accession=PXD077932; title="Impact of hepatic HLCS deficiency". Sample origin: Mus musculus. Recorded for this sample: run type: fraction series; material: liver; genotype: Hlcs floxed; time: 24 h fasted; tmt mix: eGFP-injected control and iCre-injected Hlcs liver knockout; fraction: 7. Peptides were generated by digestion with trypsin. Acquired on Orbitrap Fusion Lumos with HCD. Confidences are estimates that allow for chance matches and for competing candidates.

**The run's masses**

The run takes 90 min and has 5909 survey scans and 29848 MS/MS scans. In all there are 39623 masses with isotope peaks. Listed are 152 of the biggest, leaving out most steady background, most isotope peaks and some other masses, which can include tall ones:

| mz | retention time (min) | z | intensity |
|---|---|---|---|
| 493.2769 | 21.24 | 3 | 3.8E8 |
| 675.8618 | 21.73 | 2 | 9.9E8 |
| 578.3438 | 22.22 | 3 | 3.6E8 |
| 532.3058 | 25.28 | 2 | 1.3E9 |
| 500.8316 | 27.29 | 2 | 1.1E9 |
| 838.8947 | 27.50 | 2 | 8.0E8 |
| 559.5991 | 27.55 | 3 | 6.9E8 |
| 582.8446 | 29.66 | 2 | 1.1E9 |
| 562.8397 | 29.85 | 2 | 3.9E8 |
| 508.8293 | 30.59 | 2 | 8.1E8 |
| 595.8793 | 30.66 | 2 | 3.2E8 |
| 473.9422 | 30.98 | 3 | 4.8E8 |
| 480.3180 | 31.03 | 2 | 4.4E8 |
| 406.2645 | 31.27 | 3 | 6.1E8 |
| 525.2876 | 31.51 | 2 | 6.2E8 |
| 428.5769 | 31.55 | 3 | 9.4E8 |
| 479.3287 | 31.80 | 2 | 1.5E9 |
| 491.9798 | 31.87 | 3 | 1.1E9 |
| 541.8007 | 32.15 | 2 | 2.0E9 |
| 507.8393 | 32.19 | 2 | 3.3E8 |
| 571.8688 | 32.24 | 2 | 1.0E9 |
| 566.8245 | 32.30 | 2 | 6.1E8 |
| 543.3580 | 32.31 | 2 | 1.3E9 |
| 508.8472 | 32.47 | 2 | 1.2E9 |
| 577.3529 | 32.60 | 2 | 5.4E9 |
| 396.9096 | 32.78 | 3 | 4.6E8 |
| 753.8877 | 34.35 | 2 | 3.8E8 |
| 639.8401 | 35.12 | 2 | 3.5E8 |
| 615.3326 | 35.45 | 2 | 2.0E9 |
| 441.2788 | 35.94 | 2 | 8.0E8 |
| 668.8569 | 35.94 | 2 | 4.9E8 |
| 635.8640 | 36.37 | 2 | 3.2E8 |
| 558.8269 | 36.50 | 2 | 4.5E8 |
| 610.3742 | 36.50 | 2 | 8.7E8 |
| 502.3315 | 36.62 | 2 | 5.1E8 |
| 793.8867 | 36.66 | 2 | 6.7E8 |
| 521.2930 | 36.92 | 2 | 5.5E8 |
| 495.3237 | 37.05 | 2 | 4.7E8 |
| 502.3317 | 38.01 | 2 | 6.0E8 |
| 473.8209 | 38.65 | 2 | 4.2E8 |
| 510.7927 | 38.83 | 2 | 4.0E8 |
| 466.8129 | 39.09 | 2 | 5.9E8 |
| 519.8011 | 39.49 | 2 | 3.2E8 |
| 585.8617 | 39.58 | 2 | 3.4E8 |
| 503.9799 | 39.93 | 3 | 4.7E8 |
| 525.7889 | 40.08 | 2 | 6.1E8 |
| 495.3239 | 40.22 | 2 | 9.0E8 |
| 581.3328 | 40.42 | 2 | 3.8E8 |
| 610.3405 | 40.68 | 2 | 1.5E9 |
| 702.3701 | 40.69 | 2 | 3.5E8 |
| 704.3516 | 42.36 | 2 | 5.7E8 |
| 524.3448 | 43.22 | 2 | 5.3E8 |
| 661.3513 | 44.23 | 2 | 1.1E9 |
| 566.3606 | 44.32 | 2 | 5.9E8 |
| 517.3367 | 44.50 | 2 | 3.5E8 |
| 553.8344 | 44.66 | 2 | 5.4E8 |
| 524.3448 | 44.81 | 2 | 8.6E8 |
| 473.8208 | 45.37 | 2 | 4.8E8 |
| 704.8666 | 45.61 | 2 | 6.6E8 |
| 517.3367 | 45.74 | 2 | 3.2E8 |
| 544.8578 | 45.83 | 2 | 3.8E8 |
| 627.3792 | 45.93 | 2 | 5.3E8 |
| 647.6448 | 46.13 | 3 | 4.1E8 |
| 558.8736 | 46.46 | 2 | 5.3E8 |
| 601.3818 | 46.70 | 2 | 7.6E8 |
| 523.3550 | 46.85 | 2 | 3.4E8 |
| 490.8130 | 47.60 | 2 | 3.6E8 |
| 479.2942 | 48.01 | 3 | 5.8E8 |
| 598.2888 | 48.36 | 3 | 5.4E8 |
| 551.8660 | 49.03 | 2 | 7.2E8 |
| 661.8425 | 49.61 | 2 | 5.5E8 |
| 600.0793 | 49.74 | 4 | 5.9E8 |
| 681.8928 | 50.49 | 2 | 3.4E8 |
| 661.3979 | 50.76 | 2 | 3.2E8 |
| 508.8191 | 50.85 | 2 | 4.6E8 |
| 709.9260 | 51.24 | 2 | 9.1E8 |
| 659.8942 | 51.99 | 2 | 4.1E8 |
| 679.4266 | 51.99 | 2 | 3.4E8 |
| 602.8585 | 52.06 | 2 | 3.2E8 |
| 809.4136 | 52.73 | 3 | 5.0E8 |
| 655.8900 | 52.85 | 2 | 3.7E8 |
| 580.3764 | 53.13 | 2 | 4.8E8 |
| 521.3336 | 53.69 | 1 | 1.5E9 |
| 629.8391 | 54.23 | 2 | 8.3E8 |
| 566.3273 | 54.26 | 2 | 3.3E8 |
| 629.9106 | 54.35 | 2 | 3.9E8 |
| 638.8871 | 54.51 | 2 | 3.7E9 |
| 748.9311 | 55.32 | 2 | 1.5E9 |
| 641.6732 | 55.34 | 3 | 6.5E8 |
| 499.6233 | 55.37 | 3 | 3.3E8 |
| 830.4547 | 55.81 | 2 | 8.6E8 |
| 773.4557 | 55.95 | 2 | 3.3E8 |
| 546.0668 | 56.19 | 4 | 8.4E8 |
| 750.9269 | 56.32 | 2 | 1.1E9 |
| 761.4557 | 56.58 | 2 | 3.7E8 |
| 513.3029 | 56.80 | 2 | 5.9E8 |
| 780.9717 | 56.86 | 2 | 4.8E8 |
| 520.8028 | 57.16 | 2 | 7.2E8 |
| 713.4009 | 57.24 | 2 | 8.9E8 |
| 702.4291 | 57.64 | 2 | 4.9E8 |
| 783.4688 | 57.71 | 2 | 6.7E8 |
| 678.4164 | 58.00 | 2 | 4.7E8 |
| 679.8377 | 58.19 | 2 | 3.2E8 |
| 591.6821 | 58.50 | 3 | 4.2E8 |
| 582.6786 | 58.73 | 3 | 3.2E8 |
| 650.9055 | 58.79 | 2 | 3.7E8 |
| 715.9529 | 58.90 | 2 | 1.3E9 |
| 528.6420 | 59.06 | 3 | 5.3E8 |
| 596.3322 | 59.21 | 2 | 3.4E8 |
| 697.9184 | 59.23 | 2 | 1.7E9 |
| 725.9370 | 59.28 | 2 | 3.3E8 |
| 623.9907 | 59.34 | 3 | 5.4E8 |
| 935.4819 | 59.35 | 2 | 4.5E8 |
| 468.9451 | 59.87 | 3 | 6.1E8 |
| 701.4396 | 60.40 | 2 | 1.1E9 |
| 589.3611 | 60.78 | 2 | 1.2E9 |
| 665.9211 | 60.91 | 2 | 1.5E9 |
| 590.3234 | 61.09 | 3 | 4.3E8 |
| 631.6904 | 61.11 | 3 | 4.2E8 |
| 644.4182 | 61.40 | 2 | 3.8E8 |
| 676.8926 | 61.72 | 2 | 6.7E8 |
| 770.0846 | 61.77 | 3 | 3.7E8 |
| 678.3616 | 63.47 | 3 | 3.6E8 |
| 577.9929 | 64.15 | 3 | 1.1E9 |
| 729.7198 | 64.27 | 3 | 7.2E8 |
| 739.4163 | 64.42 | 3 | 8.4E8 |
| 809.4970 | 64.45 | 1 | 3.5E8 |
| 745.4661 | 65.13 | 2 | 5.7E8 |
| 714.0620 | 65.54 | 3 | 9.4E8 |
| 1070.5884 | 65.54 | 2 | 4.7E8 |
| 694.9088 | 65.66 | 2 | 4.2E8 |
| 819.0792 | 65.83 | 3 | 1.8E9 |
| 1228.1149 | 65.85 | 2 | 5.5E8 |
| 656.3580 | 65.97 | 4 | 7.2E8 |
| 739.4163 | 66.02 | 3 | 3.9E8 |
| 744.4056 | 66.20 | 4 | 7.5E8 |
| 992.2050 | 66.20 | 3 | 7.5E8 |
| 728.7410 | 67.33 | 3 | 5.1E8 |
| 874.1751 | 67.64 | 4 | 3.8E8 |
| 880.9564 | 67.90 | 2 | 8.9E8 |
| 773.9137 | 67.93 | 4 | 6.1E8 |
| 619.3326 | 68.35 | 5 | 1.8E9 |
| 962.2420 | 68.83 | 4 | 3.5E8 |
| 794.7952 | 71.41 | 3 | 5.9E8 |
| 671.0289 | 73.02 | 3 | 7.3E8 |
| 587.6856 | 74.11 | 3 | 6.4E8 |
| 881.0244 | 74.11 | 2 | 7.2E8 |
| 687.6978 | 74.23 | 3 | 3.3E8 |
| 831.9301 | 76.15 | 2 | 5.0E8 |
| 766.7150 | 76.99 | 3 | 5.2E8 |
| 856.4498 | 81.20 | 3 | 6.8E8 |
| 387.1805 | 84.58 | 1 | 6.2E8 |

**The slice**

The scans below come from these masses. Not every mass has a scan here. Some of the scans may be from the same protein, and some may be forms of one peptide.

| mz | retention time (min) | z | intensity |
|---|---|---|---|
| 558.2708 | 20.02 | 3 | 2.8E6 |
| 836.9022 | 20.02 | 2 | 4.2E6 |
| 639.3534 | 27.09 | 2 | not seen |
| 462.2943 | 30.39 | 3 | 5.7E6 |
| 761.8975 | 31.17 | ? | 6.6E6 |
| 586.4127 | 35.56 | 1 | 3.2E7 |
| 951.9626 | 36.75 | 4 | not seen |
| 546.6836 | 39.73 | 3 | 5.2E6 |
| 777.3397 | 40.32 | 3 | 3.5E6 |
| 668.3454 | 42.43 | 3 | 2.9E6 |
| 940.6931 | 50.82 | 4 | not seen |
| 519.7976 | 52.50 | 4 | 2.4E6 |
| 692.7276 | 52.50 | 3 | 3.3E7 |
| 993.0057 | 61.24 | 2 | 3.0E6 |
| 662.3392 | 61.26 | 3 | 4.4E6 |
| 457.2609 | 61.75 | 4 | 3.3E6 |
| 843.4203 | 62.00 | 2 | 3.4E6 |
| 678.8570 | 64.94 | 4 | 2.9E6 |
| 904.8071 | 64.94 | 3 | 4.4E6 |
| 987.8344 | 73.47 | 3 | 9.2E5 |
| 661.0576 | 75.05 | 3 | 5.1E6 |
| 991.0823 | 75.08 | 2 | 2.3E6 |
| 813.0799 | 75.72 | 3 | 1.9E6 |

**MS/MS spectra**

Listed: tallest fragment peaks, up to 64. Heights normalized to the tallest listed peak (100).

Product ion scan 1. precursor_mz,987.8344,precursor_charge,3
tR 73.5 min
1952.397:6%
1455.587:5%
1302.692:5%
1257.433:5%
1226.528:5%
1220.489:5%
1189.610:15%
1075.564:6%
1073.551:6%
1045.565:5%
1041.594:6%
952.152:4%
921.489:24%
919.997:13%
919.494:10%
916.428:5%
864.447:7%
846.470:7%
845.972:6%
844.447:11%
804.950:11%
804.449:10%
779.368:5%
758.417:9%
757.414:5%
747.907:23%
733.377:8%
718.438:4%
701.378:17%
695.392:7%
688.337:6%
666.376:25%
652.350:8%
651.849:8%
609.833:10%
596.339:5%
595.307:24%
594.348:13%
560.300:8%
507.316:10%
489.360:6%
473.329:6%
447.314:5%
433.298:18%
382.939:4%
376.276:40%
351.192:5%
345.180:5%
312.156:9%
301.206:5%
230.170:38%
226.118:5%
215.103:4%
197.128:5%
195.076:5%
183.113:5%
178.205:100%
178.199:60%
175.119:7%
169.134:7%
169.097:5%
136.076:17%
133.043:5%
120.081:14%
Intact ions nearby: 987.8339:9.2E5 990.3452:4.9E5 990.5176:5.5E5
Identified fragments: 136.08 immonium Y | 230.17 tag ion | 351.19 b4(2+) | 376.28 y1 | 507.32 y2 | 594.35 y3 | 595.31 b8(2+) | 651.85 b9(2+) | 652.35 b9(2+) M+1 | 701.38 b4 | 733.38 b10(2+) | 757.41 y4 | 758.42 y4 M+1 | 844.45 y5 | 864.45 b5 | 1189.61 b8 | 1302.69 b9
Proposed peptide: [+229.1629]-RAEDYPIDLYYLM[+15.9949]DLSYSMK[+229.1629] isolated at M+1 99%
From: Integrin beta-1 (Itgb1, P09055)

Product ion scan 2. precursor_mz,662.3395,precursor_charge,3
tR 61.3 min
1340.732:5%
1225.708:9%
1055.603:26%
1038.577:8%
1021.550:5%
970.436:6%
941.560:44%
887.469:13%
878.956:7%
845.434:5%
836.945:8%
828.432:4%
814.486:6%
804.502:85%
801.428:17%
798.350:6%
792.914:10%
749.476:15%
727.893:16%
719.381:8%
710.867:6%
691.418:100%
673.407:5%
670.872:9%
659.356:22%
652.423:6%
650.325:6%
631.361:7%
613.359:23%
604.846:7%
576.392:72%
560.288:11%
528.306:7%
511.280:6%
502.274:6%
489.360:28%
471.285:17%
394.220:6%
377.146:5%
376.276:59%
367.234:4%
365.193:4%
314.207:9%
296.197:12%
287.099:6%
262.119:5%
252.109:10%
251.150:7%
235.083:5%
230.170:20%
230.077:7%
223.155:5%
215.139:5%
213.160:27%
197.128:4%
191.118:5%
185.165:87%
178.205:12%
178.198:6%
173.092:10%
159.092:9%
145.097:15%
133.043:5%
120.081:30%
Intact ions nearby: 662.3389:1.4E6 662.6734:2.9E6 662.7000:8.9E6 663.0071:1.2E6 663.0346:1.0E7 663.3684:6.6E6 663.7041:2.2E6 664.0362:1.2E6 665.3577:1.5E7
Identified fragments: 133.04 immonium C(cam) | 159.09 immonium W | 230.17 tag ion | 376.28 y1 | 489.36 y2 | 560.29 b4 | 631.36 a5 | 652.42 y3 | 659.36 b5 | 749.48 y4 | 845.43 b6
Proposed peptide: [+229.1629]-DSAGVWAC[+57.0215]C[+57.0215]PYLK[+229.1629] 99%
From: Progranulin (Grn, P28798)

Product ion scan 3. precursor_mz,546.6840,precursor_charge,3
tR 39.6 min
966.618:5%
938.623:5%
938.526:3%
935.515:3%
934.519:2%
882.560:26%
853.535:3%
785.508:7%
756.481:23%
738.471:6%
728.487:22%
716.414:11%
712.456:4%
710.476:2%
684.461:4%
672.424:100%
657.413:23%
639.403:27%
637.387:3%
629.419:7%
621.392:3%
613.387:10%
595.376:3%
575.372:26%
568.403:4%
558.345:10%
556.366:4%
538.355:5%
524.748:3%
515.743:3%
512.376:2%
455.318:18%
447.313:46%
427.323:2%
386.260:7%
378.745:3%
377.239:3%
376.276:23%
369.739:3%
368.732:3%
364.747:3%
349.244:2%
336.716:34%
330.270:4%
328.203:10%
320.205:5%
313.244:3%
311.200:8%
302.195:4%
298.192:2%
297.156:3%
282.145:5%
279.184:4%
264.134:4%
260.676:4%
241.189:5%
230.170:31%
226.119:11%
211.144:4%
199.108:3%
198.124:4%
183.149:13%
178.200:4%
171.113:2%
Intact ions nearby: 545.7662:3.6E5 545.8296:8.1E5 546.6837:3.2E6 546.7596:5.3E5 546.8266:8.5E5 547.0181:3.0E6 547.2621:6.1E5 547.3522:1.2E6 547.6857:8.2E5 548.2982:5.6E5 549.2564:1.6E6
Identified fragments: 171.11 PT-28 internal | 183.15 PL-28 internal | 198.12 PQ-28 internal | 199.11 PT internal | 211.14 PL internal | 226.12 PQ internal | 230.17 tag ion | 297.16 PQA internal | 320.21 b4-18(2+) | 328.20 y4-17(2+) | 330.27 a1 | 336.72 y4(2+) | 369.74 b5-18(2+) | 376.28 y1 | 378.75 b5(2+) | 427.32 a2 | 447.31 y2 | 455.32 b2 | 538.36 b3-18 | 556.37 b3 | 558.35 y3-17 | 575.37 y3 | 629.42 a4 | 639.40 b4-18 | 657.41 b4 | 672.42 y4 | 728.49 a5 | 738.47 b5-18 | 756.48 b5 | 785.51 y5 | 853.54 b6 | 882.56 y6 | 938.62 a7 | 966.62 b7
Proposed peptide: K[+229.1629]PTTVPLPQAK[+229.1629] 99%
From: Translocation protein SEC63 homolog (Sec63, Q8VHE0)

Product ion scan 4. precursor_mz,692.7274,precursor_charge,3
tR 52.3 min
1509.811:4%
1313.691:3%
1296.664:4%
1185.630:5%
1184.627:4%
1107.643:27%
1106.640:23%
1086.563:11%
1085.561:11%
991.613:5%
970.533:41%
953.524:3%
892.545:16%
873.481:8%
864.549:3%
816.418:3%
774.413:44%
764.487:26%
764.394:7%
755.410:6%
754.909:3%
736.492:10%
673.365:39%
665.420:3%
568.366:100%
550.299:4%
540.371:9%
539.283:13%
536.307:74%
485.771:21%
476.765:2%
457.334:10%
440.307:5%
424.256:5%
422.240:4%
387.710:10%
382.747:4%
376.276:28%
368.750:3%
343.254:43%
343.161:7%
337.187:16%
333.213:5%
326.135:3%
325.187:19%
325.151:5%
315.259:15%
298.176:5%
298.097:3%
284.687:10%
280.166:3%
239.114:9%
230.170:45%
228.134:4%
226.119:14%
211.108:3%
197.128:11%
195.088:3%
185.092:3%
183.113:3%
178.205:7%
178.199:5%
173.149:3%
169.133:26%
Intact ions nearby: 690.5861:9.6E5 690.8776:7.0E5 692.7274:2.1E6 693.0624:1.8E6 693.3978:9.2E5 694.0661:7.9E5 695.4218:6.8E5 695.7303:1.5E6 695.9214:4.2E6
Identified fragments: 169.13 PV-28 internal | 197.13 PV internal | 226.12 PQ internal | 228.13 VQ internal | 230.17 tag ion | 239.11 TH internal | 280.17 PVT-18 internal | 298.10 HC[+57.0215] internal | 298.18 PVT internal | 315.26 a1 | 325.19 QPV internal | 337.19 y3(2+) | 343.16 QVD internal | 343.25 b1 | 376.28 y1 | 387.71 y4(2+) | 422.24 PQPV internal | 424.26 PVQV internal | 440.31 b2 | 476.77 y6-18(2+) | 485.77 y6(2+) | 536.31 y2 | 539.28 PVQVD internal | 540.37 a3 | 550.30 PQPVQ internal | 568.37 b3 | 665.42 b4 | 673.37 y3 | 736.49 a5 | 754.91 y11(2+) | 764.49 b5 | 774.41 y4 | 864.55 a6 | 873.48 y5 | 892.55 b6 | 970.53 y6 | 991.61 b7 | 1085.56 y7 | 1086.56 y7 M+1 | 1106.64 b8 | 1107.64 b8 M+1 | 1184.63 y8 | 1185.63 y8 M+1
Proposed peptide: [+229.1629]-LPQPVQVDPVTHC[+57.0215]K[+229.1629] 99%
From: Integrin beta-1 (Itgb1, P09055)

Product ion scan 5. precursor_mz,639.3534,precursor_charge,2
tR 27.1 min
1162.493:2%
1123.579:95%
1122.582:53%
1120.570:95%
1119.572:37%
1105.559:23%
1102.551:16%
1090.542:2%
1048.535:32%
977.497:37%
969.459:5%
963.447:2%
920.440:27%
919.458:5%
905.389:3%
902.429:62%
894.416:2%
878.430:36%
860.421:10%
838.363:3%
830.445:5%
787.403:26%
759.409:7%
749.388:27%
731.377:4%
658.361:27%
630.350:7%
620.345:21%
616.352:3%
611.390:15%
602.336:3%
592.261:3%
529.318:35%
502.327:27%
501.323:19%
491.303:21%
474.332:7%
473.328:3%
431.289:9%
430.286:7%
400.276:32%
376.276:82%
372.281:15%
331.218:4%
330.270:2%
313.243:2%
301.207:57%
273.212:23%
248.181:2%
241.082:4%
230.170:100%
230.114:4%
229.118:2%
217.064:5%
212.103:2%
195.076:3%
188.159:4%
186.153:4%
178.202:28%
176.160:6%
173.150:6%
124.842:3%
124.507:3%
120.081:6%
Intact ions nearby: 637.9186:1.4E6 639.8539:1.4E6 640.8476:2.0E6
Identified fragments: 229.12 VE internal | 230.17 tag ion | 273.21 a1 | 301.21 b1 | 372.28 a2 | 376.28 y1 | 400.28 b2 | 491.30 y2 | 501.32 a3 | 529.32 b3 | 602.34 y3-18 | 620.35 y3 | 630.35 parent-18(2+) | 658.36 b4 | 731.38 y4-18 | 749.39 y4 | 759.41 a5 | 787.40 b5 | 860.42 y5-18 | 878.43 y5 | 902.43 b6 | 977.50 y6
Proposed peptide: [+229.1629]-AVEEEDK[+229.1629] 99%
From: 26S proteasome non-ATPase regulatory subunit 14 (Psmd14, O35593)

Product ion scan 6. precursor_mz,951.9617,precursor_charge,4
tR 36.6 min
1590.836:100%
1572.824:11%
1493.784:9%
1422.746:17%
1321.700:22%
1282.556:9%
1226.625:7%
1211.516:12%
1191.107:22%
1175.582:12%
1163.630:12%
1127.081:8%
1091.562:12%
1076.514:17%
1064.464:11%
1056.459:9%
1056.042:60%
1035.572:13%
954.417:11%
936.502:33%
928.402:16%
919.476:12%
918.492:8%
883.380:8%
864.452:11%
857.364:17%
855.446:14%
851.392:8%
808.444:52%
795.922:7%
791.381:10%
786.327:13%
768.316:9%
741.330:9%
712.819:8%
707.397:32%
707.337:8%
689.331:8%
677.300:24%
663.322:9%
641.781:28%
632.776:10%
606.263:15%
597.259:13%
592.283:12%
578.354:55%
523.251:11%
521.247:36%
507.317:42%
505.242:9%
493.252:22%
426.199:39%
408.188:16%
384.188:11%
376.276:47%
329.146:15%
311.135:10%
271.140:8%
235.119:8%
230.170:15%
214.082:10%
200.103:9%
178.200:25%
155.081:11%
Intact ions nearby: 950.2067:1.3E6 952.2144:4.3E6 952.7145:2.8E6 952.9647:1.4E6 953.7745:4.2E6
Identified fragments: 155.08 GP internal | 200.10 AAG internal | 214.08 b3-18 | 230.17 tag ion | 235.12 HP internal | 271.14 AAAG internal | 311.14 b4-18 | 329.15 b4 | 376.28 y1 | 384.19 PASQ internal | 408.19 b5-18 | 426.20 b5 | 505.24 b6-18 | 507.32 y2 | 521.25 PASQH internal | 523.25 b6 | 578.35 y3 | 689.33 b8-18 | 707.34 b8 | 707.40 y4 | 795.92 y14(2+) | 808.44 y5 | 851.39 b10 | 855.45 y15-18(2+) | 864.45 y15(2+) | 918.49 y6-18 | 919.48 y6-17 | 936.50 y6 | 1035.57 y7 | 1056.04 y19(2+) | 1064.46 b13-18 | 1091.56 y20(2+) | 1127.08 y21(2+) | 1163.63 y9 | 1191.11 y23(2+) | 1211.52 b14 | 1226.63 y24(2+) | 1282.56 b15 | 1321.70 y11 | 1422.75 y12 | 1493.78 y13 | 1572.82 y14-18 | 1590.84 y14
Proposed peptide: SSGPPPPSGSSGSEAAAGAAAPASQHPATGTGAVQTEAMK[+229.1629] 99%
From: Caprin-1 (Caprin1, Q60865)

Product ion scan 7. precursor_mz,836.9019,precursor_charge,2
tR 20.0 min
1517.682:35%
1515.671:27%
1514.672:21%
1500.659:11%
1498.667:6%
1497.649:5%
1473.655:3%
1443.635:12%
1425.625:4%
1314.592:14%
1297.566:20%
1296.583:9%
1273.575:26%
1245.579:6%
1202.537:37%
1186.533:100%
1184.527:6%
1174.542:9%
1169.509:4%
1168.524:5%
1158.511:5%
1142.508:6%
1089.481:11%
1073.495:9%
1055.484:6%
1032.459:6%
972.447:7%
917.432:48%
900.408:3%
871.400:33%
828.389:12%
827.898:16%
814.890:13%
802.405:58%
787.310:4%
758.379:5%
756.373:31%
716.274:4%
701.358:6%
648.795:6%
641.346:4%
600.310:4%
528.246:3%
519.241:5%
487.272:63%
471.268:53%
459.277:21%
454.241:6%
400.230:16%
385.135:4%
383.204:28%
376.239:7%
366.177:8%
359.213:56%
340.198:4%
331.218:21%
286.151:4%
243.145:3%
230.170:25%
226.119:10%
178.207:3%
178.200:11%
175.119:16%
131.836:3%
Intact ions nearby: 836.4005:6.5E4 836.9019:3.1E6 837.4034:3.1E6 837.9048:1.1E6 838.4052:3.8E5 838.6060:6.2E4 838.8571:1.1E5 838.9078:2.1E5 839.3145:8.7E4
Identified fragments: 175.12 y1 | 226.12 QP internal | 230.17 tag ion | 286.15 y2-17 | 331.22 a1 | 359.21 b1 | 383.20 y3-17 | 385.14 PGDD internal | 400.23 y3 | 454.24 y4-17 | 459.28 a2 | 471.27 y4 | 487.27 b2 | 600.31 y5 | 641.35 b4 | 648.80 y12-18(2+) | 701.36 y6 | 756.37 b5 | 802.41 y7 | 827.90 parent-18(2+) | 828.39 parent-17(2+) | 871.40 b6 | 900.41 y8-17 | 917.43 y8 | 972.45 b7 | 1032.46 y9 | 1055.48 b8-18 | 1073.50 b8 | 1089.48 y10 | 1168.52 y11-18 | 1169.51 y11-17 | 1174.54 a9 | 1184.53 b9-18 | 1186.53 y11 | 1202.54 b9 | 1245.58 a10 | 1273.58 b10 | 1296.58 y12-18 | 1297.57 y12-17 | 1314.59 y12
Proposed peptide: [+229.1629]-EQPGDDTTEAPQR 99%
From: Protein OS-9 (Os9, Q8K2C7)

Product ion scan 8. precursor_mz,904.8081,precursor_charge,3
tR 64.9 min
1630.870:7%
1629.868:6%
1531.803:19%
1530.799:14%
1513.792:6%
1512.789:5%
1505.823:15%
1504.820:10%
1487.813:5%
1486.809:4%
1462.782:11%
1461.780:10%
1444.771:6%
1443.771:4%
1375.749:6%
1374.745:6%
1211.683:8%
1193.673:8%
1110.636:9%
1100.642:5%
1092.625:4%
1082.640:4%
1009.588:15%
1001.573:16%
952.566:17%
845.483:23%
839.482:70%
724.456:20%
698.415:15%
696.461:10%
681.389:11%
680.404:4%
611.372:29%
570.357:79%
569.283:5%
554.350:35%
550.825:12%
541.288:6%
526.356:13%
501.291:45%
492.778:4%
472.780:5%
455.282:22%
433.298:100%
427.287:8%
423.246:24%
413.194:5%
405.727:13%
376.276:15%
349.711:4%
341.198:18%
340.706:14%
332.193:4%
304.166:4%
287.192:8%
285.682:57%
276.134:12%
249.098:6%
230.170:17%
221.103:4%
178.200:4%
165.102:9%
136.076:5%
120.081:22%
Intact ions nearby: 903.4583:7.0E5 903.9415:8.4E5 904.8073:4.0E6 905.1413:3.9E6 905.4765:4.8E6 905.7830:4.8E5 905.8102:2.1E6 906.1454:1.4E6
Identified fragments: 120.08 immonium F | 136.08 immonium Y | 230.17 tag ion | 276.13 FQ internal | 285.68 y3(2+) | 304.17 GVF internal | 341.20 y4-17(2+) | 349.71 y4(2+) | 376.28 y1 | 413.19 FQH internal | 423.25 y5(2+) | 433.30 y2 | 472.78 y6(2+) | 492.78 y7-17(2+) | 501.29 y7(2+) | 550.83 y8(2+) | 570.36 y3 | 680.40 y4-18 | 681.39 y4-17 | 698.42 y4 | 845.48 y5 | 1001.57 y7 | 1100.64 y8
Proposed peptide: [+229.1629]-MAIGIDLGTTYSC[+57.0215]VGVFQHGK[+229.1629] 90%
From: Heat shock 70 kDa protein 1-like (Hspa1l, P16627)

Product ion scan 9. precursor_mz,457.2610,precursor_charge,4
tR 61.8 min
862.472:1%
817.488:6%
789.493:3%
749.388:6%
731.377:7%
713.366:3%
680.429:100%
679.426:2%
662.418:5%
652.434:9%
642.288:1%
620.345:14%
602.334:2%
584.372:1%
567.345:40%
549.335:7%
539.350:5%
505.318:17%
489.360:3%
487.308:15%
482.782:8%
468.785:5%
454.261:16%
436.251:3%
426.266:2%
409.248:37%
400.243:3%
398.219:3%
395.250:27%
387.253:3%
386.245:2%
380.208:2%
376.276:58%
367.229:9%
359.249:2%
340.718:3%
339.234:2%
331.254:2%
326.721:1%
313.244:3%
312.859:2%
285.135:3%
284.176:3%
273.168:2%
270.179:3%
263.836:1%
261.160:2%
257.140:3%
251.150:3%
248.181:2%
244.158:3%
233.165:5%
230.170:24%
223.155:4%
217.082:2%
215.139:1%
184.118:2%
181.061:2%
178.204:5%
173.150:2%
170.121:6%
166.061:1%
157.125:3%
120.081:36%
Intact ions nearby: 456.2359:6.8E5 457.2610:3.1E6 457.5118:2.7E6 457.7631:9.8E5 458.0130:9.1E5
Identified fragments: 120.08 immonium F | 184.12 b1(2+) | 223.16 LH-28 internal | 230.17 tag ion | 233.17 FL-28 internal | 244.16 y2-18(2+) | 251.15 LH internal | 257.14 HF-28 internal | 261.16 FL internal | 273.17 b5(3+) | 284.18 b3(2+) | 285.14 HF internal | 339.23 a1 | 340.72 b4(2+) | 359.25 y1-17 | 367.23 b1 | 376.28 y1 | 398.22 LHF internal | 400.24 b5-18(2+) | 409.25 b5(2+) | 426.27 a2 | 436.25 b2-18 | 454.26 b2 | 482.78 b6(2+) | 487.31 y2-18 | 505.32 y2 | 539.35 a3 | 549.34 b3-18 | 567.35 b3 | 602.33 y3-18 | 620.35 y3 | 652.43 a4 | 662.42 b4-18 | 680.43 b4 | 731.38 y4-18 | 749.39 y4 | 789.49 a5 | 817.49 b5 | 862.47 y5
Proposed peptide: [+229.1629]-HSLLHFLEDEK[+229.1629] 99%
From: Translocation protein SEC63 homolog (Sec63, Q8VHE0)

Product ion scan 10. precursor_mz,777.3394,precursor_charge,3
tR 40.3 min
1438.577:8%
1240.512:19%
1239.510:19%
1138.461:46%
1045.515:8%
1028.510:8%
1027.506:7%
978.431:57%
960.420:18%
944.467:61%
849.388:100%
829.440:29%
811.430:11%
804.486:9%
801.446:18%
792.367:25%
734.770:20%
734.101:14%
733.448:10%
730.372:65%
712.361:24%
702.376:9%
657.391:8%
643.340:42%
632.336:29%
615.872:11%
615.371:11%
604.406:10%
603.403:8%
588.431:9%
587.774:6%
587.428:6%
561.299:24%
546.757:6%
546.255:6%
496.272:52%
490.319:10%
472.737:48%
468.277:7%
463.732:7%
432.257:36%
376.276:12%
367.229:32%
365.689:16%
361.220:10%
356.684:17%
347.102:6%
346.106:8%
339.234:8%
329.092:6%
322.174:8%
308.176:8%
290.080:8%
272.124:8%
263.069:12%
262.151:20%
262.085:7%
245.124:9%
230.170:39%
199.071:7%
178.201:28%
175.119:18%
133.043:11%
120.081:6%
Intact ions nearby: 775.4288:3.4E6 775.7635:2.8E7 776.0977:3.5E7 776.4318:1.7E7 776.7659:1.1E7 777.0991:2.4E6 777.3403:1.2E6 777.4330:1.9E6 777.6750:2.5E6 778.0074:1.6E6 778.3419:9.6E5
Identified fragments: 120.08 immonium F | 133.04 immonium C(cam) | 175.12 y1 | 230.17 tag ion | 245.12 y2-17 | 262.09 TC[+57.0215] internal | 262.15 y2 | 263.07 DM[+15.9949] internal | 272.12 AEA internal | 290.08 C[+57.0215]E internal | 322.17 b3(2+) | 329.09 C[+57.0215]EG-18 internal | 339.23 a1 | 347.10 C[+57.0215]EG internal | 356.68 b4-18(2+) | 361.22 y3 | 365.69 b4(2+) | 367.23 b1 | 432.26 y4 | 463.73 b6-18(2+) | 468.28 a2 | 472.74 b6(2+) | 496.27 b2 | 546.26 b7(2+) | 546.76 b7(2+) M+1 | 561.30 y5 | 587.77 b8-18(2+) | 632.34 y6 | 643.34 b3 | 702.38 a4 | 712.36 b4-18 | 730.37 b4 | 792.37 y7 | 801.45 a5 | 811.43 b5-18 | 829.44 b5 | 849.39 y8 | 944.47 b6 | 960.42 y9-18 | 978.43 y9 | 1027.51 b7-64 | 1028.51 b7-64 M+1 | 1138.46 y10 | 1239.51 y11 | 1240.51 y11 M+1
Proposed peptide: [+229.1629]-HEFSVDM[+15.9949]TC[+57.0215]EGC[+57.0215]AEAVSR 99%
From: Copper transport protein ATOX1 (Atox1, O08997)

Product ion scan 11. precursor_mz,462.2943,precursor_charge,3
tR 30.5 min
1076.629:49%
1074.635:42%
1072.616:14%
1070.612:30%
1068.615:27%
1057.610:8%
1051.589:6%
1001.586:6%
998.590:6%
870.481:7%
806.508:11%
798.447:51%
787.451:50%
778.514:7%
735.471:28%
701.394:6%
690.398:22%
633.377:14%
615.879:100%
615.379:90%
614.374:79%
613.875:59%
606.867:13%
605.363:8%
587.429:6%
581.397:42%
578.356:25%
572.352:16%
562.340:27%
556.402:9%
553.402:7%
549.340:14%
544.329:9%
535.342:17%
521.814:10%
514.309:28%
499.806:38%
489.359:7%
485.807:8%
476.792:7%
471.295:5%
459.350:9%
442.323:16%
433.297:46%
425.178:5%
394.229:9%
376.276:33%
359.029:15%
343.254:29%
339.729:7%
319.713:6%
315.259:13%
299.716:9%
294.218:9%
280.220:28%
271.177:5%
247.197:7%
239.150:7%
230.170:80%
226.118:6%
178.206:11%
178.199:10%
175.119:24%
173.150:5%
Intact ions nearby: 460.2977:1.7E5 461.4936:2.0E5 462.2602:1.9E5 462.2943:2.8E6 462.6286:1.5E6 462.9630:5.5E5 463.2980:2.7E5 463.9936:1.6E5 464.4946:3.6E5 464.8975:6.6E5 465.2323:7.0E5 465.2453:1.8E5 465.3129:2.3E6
Identified fragments: 226.12 PGA internal | 230.17 tag ion | 299.72 b3(2+) | 315.26 a1 | 339.73 b4-17(2+) | 343.25 b1 | 376.28 y1 | 394.23 y6(2+) | 433.30 y2 | 442.32 b2 | 476.79 b7(2+) | 521.81 y8(2+) | 544.33 y3-18 | 562.34 y3 | 581.40 b3-17 | 633.38 y4 | 690.40 y5 | 735.47 b5-17 | 787.45 y6 | 806.51 b6-17
Proposed peptide: [+229.1629]-IVRPGAEGK[+229.1629] 99%
From: Protein OS-9 (Os9, Q8K2C7)

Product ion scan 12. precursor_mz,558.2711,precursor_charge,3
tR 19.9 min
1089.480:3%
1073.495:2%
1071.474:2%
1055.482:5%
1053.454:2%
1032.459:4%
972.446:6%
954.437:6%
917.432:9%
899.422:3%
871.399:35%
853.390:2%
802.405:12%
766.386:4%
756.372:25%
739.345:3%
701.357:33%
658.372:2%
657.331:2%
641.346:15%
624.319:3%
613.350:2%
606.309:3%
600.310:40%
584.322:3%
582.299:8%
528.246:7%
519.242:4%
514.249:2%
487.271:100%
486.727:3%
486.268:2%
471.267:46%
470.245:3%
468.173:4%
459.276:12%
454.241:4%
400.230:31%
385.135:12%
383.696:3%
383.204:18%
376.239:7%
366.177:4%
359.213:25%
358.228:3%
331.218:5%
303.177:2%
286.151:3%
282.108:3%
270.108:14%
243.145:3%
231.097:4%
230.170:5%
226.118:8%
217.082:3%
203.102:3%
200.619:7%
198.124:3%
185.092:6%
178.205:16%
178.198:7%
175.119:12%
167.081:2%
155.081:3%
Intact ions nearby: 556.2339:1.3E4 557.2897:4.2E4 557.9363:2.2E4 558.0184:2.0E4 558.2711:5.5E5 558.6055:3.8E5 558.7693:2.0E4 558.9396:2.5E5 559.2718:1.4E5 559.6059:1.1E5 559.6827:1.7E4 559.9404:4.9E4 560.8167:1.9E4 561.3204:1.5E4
Same neutral mass as scan 7, at another charge and at about the same time. Shared peaks include that scan's y3, y4, y5, y6, y7, y8, y9 and y10.
Identified fragments: 155.08 PG internal | 175.12 y1 | 185.09 TT-18 internal | 198.12 QP-28 internal | 200.62 y3(2+) | 203.10 TT internal | 217.08 DT internal | 226.12 QP internal | 230.17 tag ion | 231.10 TE internal | 270.11 PGD internal | 286.15 y2-17 | 303.18 y2 | 331.22 a1 | 359.21 b1 | 383.20 y3-17 | 385.14 PGDD internal | 400.23 y3 | 454.24 y4-17 | 459.28 a2 | 470.25 b2-17 | 471.27 y4 | 487.27 b2 | 582.30 y5-18 | 584.32 b3 | 600.31 y5 | 613.35 a4 | 624.32 b4-17 | 641.35 b4 | 701.36 y6 | 739.35 b5-17 | 756.37 b5 | 802.41 y7 | 853.39 b6-18 | 871.40 b6 | 899.42 y8-18 | 917.43 y8 | 954.44 b7-18 | 972.45 b7 | 1032.46 y9 | 1055.48 b8-18 | 1071.47 y10-18 | 1073.50 b8 | 1089.48 y10
Proposed peptide: [+229.1629]-EQPGDDTTEAPQR 99%
From: Protein OS-9 (Os9, Q8K2C7)

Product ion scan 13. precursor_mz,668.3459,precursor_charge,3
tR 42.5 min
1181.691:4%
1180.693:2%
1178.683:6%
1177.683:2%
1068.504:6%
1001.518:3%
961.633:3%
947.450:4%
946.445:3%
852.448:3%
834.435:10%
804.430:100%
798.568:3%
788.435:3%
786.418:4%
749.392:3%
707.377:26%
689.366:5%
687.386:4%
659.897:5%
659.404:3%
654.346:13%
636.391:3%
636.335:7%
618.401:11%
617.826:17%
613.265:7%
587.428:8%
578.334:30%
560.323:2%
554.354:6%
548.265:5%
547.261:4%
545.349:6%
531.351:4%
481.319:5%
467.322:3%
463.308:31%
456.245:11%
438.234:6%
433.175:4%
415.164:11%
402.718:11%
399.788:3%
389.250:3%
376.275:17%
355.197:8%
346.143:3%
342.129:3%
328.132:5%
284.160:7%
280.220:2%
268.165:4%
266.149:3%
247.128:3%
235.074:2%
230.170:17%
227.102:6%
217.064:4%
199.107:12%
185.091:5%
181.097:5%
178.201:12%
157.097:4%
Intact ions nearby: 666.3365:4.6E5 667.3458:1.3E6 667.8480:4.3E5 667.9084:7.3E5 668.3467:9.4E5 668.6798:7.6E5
Identified fragments: 157.10 a2 | 181.10 TP-18 internal | 185.09 b2 | 199.11 TP internal | 217.06 M[+15.9949]S-18 internal | 227.10 PE internal | 230.17 tag ion | 235.07 M[+15.9949]S internal | 266.15 b3-18 | 268.17 PVA internal | 284.16 b3 | 328.13 PTM[+15.9949]-18 internal | 342.13 PED internal | 346.14 PTM[+15.9949] internal | 355.20 b4 | 376.28 y1 | 402.72 y5(2+) | 433.18 PTM[+15.9949]S internal | 438.23 b5-18 | 456.25 b5 | 463.31 y2 | 560.32 y3-18 | 578.33 y3 | 636.34 b7-18 | 654.35 b7 | 689.37 y4-18 | 707.38 y4 | 786.42 y5-18 | 804.43 y5 | 834.44 b9-18 | 852.45 b9 | 1068.50 b11-18
Proposed peptide: SPVATPTPTM[+15.9949]SLPEDSK[+229.1629] 99%
From: Lipopolysaccharide-binding protein (Lbp, Q61805)

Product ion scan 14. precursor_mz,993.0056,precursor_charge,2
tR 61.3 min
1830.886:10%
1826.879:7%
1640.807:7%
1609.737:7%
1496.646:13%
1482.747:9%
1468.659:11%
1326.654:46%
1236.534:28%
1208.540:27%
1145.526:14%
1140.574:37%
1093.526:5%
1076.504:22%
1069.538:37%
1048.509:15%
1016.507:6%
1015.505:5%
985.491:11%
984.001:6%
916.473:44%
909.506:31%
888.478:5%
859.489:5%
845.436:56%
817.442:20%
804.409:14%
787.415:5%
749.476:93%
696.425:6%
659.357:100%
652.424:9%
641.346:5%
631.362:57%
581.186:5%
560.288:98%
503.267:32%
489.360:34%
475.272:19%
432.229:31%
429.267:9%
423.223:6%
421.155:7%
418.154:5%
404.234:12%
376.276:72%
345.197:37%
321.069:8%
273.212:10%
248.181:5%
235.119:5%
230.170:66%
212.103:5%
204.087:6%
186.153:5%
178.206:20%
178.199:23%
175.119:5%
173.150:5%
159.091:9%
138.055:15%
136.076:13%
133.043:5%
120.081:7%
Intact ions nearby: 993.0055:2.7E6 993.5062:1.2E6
The same neutral mass as scan 2, at another charge and at about the same time. Recurring here: that scan's b4, b5, b6, y1, y2, y3 and y4.
Identified fragments: 133.04 immonium C(cam) | 136.08 immonium Y | 159.09 immonium W | 230.17 tag ion | 321.07 C[+57.0215]C[+57.0215] internal | 345.20 b1 | 376.28 y1 | 404.23 a2 | 418.15 WAC[+57.0215] internal | 421.16 C[+57.0215]PY internal | 432.23 b2 | 475.27 a3 | 489.36 y2 | 503.27 b3 | 560.29 b4 | 581.19 C[+57.0215]C[+57.0215]PY internal | 631.36 a5 | 641.35 b5-18 | 652.42 y3 | 659.36 b5 | 749.48 y4 | 817.44 a6 | 845.44 b6 | 888.48 a7 | 909.51 y5 | 916.47 b7 | 984.00 parent-18(2+) | 1048.51 a8 | 1069.54 y6 | 1076.50 b8 | 1140.57 y7 | 1208.54 a9 | 1236.53 b9 | 1326.65 y8 | 1468.66 a11 | 1482.75 y10 | 1496.65 b11 | 1609.74 b12 | 1640.81 y12
Proposed peptide: [+229.1629]-DSAGVWAC[+57.0215]C[+57.0215]PYLK[+229.1629] 99%
From: Progranulin (Grn, P28798)

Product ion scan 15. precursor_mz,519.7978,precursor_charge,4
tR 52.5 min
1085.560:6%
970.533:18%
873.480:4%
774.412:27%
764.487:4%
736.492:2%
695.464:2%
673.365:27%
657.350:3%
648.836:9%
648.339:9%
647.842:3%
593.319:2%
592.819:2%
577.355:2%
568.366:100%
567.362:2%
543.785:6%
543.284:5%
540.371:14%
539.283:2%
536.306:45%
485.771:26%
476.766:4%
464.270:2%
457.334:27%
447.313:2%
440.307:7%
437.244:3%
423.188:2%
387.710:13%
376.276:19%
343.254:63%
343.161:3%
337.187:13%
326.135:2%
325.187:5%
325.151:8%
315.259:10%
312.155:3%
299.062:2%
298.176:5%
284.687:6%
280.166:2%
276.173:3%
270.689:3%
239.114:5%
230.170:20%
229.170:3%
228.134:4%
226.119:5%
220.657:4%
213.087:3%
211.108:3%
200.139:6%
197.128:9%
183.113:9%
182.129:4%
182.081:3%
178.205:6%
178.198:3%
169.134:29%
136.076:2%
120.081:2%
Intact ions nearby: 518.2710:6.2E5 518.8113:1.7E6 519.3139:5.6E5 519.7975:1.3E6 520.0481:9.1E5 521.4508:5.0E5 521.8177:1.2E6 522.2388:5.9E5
Same neutral mass as scan 4, in a different charge state and at about the same time. The peaks in common include scan 4's y3, y3(2+), y4, y4(2+), y5, y6, y6(2+) and y7.
Identified fragments: 169.13 PV-28 internal | 197.13 PV internal | 200.14 VQ-28 internal | 213.09 DP internal | 226.12 PQ internal | 228.13 VQ internal | 230.17 tag ion | 239.11 TH internal | 280.17 PVT-18 internal | 298.18 PVT internal | 312.16 VDP internal | 315.26 a1 | 325.19 QPV internal | 337.19 y3(2+) | 343.16 QVD internal | 343.25 b1 | 376.28 y1 | 387.71 y4(2+) | 437.24 y5(2+) | 440.31 b2 | 476.77 y6-18(2+) | 485.77 y6(2+) | 536.31 y2 | 539.28 PVQVD internal | 540.37 a3 | 543.28 y7(2+) | 543.79 y7(2+) M+1 | 568.37 b3 | 592.82 y8(2+) | 593.32 y8(2+) M+1 | 647.84 y9-18(2+) | 648.34 y9-17(2+) | 648.84 y9-17(2+) M+1 | 673.37 y3 | 736.49 a5 | 764.49 b5 | 774.41 y4 | 873.48 y5 | 970.53 y6 | 1085.56 y7
Proposed peptide: [+229.1629]-LPQPVQVDPVTHC[+57.0215]K[+229.1629] 99%
From: Integrin beta-1 (Itgb1, P09055)

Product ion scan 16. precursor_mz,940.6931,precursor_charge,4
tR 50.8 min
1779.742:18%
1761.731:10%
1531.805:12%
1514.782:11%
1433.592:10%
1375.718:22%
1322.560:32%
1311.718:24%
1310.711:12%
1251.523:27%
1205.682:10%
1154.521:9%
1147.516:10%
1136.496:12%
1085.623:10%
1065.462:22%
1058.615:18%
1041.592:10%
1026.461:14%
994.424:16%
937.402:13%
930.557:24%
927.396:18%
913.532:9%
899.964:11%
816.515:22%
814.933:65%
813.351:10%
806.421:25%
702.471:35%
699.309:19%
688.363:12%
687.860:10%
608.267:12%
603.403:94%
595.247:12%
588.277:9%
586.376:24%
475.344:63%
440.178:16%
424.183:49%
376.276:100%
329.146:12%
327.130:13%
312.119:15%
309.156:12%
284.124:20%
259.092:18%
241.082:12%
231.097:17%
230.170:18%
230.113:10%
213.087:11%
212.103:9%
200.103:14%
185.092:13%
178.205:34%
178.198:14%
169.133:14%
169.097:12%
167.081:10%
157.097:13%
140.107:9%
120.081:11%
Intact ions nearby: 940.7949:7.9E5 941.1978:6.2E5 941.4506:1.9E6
Identified fragments: 120.08 immonium F | 157.10 PS-28 internal | 167.08 PS-18 internal | 169.10 PA internal | 185.09 PS internal | 200.10 AQ internal | 212.10 PN internal | 213.09 DP internal | 230.17 tag ion | 231.10 a2 | 241.08 b2-18 | 259.09 b2 | 284.12 ADP internal | 309.16 PPN internal | 312.12 b3-18 | 327.13 PND internal | 329.15 EAQ internal | 376.28 y1 | 424.18 PPND internal | 440.18 b4-18 | 475.34 y2 | 586.38 y3-17 | 603.40 y3 | 608.27 PSPPND internal | 699.31 PPNDFQ internal | 702.47 y4 | 806.42 y12-17(2+) | 814.93 y12(2+) | 816.52 y5 | 913.53 y6-17 | 930.56 y6 | 1041.59 y7-17 | 1058.62 y7 | 1205.68 y8 | 1322.56 b12 | 1433.59 b13-18 | 1514.78 y11-17 | 1531.81 y11 | 1761.73 b17-18 | 1779.74 b17
Proposed peptide: EEAQAGEQDLNHEAAADPAPSPPNDFQNNVQVK[+229.1629] 90%
From: Protein OS-9 (Os9, Q8K2C7)

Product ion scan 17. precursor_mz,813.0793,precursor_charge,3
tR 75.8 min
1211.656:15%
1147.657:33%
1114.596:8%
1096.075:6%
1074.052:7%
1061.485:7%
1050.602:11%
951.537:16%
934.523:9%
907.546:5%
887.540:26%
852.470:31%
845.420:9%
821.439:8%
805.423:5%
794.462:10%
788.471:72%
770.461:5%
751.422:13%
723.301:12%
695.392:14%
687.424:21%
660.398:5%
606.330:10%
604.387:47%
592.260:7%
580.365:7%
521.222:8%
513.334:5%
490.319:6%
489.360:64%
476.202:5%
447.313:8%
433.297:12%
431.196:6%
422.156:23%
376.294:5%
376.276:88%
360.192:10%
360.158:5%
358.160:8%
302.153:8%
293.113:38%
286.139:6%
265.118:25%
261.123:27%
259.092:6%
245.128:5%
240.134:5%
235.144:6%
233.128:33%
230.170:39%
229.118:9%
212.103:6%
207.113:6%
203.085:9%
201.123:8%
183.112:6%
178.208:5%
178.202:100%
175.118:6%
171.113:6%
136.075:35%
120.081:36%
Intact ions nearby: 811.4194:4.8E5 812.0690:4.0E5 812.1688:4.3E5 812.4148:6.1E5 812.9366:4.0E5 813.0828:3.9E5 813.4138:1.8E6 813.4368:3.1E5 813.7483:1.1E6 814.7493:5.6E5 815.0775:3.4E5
Identified fragments: 120.08 immonium F | 136.08 immonium Y | 171.11 AV internal | 183.11 VT-18 internal | 201.12 VT internal | 203.09 MA internal | 229.12 EV internal | 230.17 tag ion | 233.13 PY-28 internal | 245.13 FP internal | 259.09 EE internal | 261.12 PY internal | 265.12 a2 | 293.11 b2 | 302.15 VMA internal | 358.16 EEV internal | 360.16 EVM internal | 360.19 PYV internal | 376.28 y1 | 422.16 b3 | 431.20 EVMA internal | 489.36 y2 | 521.22 b4 | 604.39 y3 | 606.33 y8(2+) | 687.42 y4-64 | 723.30 b6 | 751.42 y4 | 788.47 y5-64 | 852.47 y5 | 887.54 y6-64 | 951.54 y6 | 1050.60 y7-64 | 1114.60 y7 | 1147.66 y8-64 | 1211.66 y8
Proposed peptide: YEEVMAVLGSFPYVTM[+15.9949]DIK[+229.1629] 99%
From: Translocation protein SEC63 homolog (Sec63, Q8VHE0)

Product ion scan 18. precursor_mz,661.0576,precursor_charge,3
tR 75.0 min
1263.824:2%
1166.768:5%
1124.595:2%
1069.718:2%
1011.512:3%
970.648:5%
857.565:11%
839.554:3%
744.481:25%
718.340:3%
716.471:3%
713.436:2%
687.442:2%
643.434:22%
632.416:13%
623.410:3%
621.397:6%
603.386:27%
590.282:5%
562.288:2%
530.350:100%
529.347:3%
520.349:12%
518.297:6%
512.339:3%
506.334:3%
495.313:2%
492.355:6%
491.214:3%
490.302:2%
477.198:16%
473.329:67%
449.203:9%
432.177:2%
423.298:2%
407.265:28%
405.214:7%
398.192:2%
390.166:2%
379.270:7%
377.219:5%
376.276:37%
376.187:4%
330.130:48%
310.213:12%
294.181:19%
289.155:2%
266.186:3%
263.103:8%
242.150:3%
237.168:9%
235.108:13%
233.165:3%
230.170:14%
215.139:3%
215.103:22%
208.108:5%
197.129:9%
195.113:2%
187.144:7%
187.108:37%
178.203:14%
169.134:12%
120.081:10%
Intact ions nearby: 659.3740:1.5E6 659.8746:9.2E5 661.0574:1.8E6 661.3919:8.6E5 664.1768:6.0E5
Identified fragments: 120.08 immonium F | 169.13 PV-28 internal | 187.11 a2 | 187.14 LT-28 internal | 195.11 PP internal | 197.13 PV internal | 215.10 b2 | 215.14 LT internal | 230.17 tag ion | 235.11 DF-28 internal | 237.17 y2(2+) | 242.15 IQ internal | 263.10 DF internal | 294.18 PPV internal | 310.21 PVL internal | 330.13 b3 | 376.19 DFI internal | 376.28 y1 | 407.27 PPVL internal | 423.30 PVLL internal | 449.20 a4 | 473.33 y2 | 477.20 b4 | 512.34 y3-18 | 520.35 PPVLL internal | 530.35 y3 | 562.29 a5 | 590.28 b5 | 621.40 PPVLLT internal | 623.41 y10-18(2+) | 632.42 y10(2+) | 643.43 y4 | 687.44 y11-18(2+) | 718.34 b6 | 744.48 y5 | 839.55 y6-18 | 857.57 y6 | 970.65 y7 | 1011.51 b9 | 1069.72 y8 | 1124.60 b10 | 1166.77 y9 | 1263.82 y10
Proposed peptide: DVDFIQPPVLLTLGPK[+229.1629] 99%
From: Progranulin (Grn, P28798)

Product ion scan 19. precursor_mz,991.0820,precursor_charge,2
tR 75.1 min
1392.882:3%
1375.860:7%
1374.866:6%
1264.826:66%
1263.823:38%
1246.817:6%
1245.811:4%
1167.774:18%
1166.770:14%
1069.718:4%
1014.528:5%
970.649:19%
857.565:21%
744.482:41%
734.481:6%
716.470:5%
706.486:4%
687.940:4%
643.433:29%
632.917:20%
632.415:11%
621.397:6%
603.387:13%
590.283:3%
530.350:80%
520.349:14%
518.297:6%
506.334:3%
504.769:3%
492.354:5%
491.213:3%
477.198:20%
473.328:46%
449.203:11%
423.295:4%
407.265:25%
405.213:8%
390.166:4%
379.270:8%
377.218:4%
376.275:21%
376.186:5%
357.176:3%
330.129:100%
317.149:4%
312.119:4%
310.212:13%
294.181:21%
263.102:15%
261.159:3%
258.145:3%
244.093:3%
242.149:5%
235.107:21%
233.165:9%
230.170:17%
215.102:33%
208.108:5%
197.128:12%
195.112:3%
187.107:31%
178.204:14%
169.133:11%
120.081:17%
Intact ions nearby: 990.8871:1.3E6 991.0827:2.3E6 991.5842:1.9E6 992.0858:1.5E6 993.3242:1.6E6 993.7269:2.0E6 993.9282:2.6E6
Same neutral mass as scan 18, in a different charge state and at about the same time. Recurring here: that scan's y4, y5, y6, y7, y8, y9, y10 and y10(2+).
Identified fragments: 120.08 immonium F | 169.13 PV-28 internal | 187.11 a2 | 195.11 PP internal | 197.13 PV internal | 215.10 b2 | 230.17 tag ion | 233.17 FI-28 internal | 235.11 DF-28 internal | 242.15 IQ internal | 261.16 FI internal | 263.10 DF internal | 294.18 PPV internal | 310.21 PVL internal | 312.12 b3-18 | 330.13 b3 | 376.19 DFI internal | 376.28 y1 | 407.27 PPVL internal | 423.30 PVLL internal | 449.20 a4 | 473.33 y2 | 477.20 b4 | 520.35 PPVLL internal | 530.35 y3 | 590.28 b5 | 621.40 PPVLLT internal | 632.42 y10(2+) | 643.43 y4 | 744.48 y5 | 857.57 y6 | 970.65 y7 | 1069.72 y8 | 1166.77 y9 | 1167.77 y9 M+1 | 1245.81 y10-18 | 1263.82 y10 | 1374.87 y11-17 | 1375.86 y11-17 M+1
Proposed peptide: DVDFIQPPVLLTLGPK[+229.1629] 99%
From: Progranulin (Grn, P28798)

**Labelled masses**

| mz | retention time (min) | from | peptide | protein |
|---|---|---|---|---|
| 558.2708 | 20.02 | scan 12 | [+229.1629]-EQPGDDTTEAPQR | Os9 |
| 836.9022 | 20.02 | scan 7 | [+229.1629]-EQPGDDTTEAPQR | Os9 |
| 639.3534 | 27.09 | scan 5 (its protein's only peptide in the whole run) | [+229.1629]-AVEEEDK[+229.1629] | Psmd14 (rests on one peptide) |
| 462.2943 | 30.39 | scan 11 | [+229.1629]-IVRPGAEGK[+229.1629] | Os9 |
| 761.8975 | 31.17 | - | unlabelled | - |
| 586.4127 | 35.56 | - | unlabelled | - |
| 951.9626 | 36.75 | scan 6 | SSGPPPPSGSSGSEAAAGAAAPASQHPATGTGAVQTEAMK[+229.1629] | Caprin1 |
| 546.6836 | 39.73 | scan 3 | K[+229.1629]PTTVPLPQAK[+229.1629] | Sec63 |
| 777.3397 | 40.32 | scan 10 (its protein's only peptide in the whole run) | [+229.1629]-HEFSVDM[+15.9949]TC[+57.0215]EGC[+57.0215]AEAVSR | Atox1 (rests on one peptide) |
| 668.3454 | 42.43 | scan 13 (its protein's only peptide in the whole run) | SPVATPTPTM[+15.9949]SLPEDSK[+229.1629] | Lbp (rests on one peptide) |
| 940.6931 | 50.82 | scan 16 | EEAQAGEQDLNHEAAADPAPSPPNDFQNNVQVK[+229.1629] | Os9 |
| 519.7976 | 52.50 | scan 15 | [+229.1629]-LPQPVQVDPVTHC[+57.0215]K[+229.1629] | Itgb1 |
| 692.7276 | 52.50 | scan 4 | [+229.1629]-LPQPVQVDPVTHC[+57.0215]K[+229.1629] | Itgb1 |
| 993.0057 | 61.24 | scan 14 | [+229.1629]-DSAGVWAC[+57.0215]C[+57.0215]PYLK[+229.1629] | Grn |
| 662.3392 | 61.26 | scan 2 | [+229.1629]-DSAGVWAC[+57.0215]C[+57.0215]PYLK[+229.1629] | Grn |
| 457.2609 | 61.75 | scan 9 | [+229.1629]-HSLLHFLEDEK[+229.1629] | Sec63 |
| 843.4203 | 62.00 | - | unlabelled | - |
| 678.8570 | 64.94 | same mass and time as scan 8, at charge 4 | [+229.1629]-MAIGIDLGTTYSC[+57.0215]VGVFQHGK[+229.1629] | Hspa1l |
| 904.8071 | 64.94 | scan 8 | [+229.1629]-MAIGIDLGTTYSC[+57.0215]VGVFQHGK[+229.1629] | Hspa1l |
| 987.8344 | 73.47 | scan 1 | [+229.1629]-RAEDYPIDLYYLM[+15.9949]DLSYSMK[+229.1629] isolated at M+1 | Itgb1 |
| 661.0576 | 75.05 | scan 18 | DVDFIQPPVLLTLGPK[+229.1629] | Grn |
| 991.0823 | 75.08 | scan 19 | DVDFIQPPVLLTLGPK[+229.1629] | Grn |
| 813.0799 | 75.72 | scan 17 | YEEVMAVLGSFPYVTM[+15.9949]DIK[+229.1629] | Sec63 |

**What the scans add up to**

- Scans 1, 4 and 15: 2 peptides of Integrin beta-1 (Itgb1, P09055). These scans cover residues 137-156 and 679-692 of its 798 residues.
- Scans 2, 14, 18 and 19: 2 peptides of Progranulin (Grn, P28798). These scans cover residues 496-511 and 532-544 of its 589 residues.
- Scans 3, 9 and 17: 3 peptides of Translocation protein SEC63 homolog (Sec63, Q8VHE0). These scans cover residues 421-450 and 535-545 of its 760 residues.
- Scans 7, 11, 12 and 16: 3 peptides of Protein OS-9 (Os9, Q8K2C7). These scans cover residues 324-356, 384-396 and 600-608 of its 672 residues.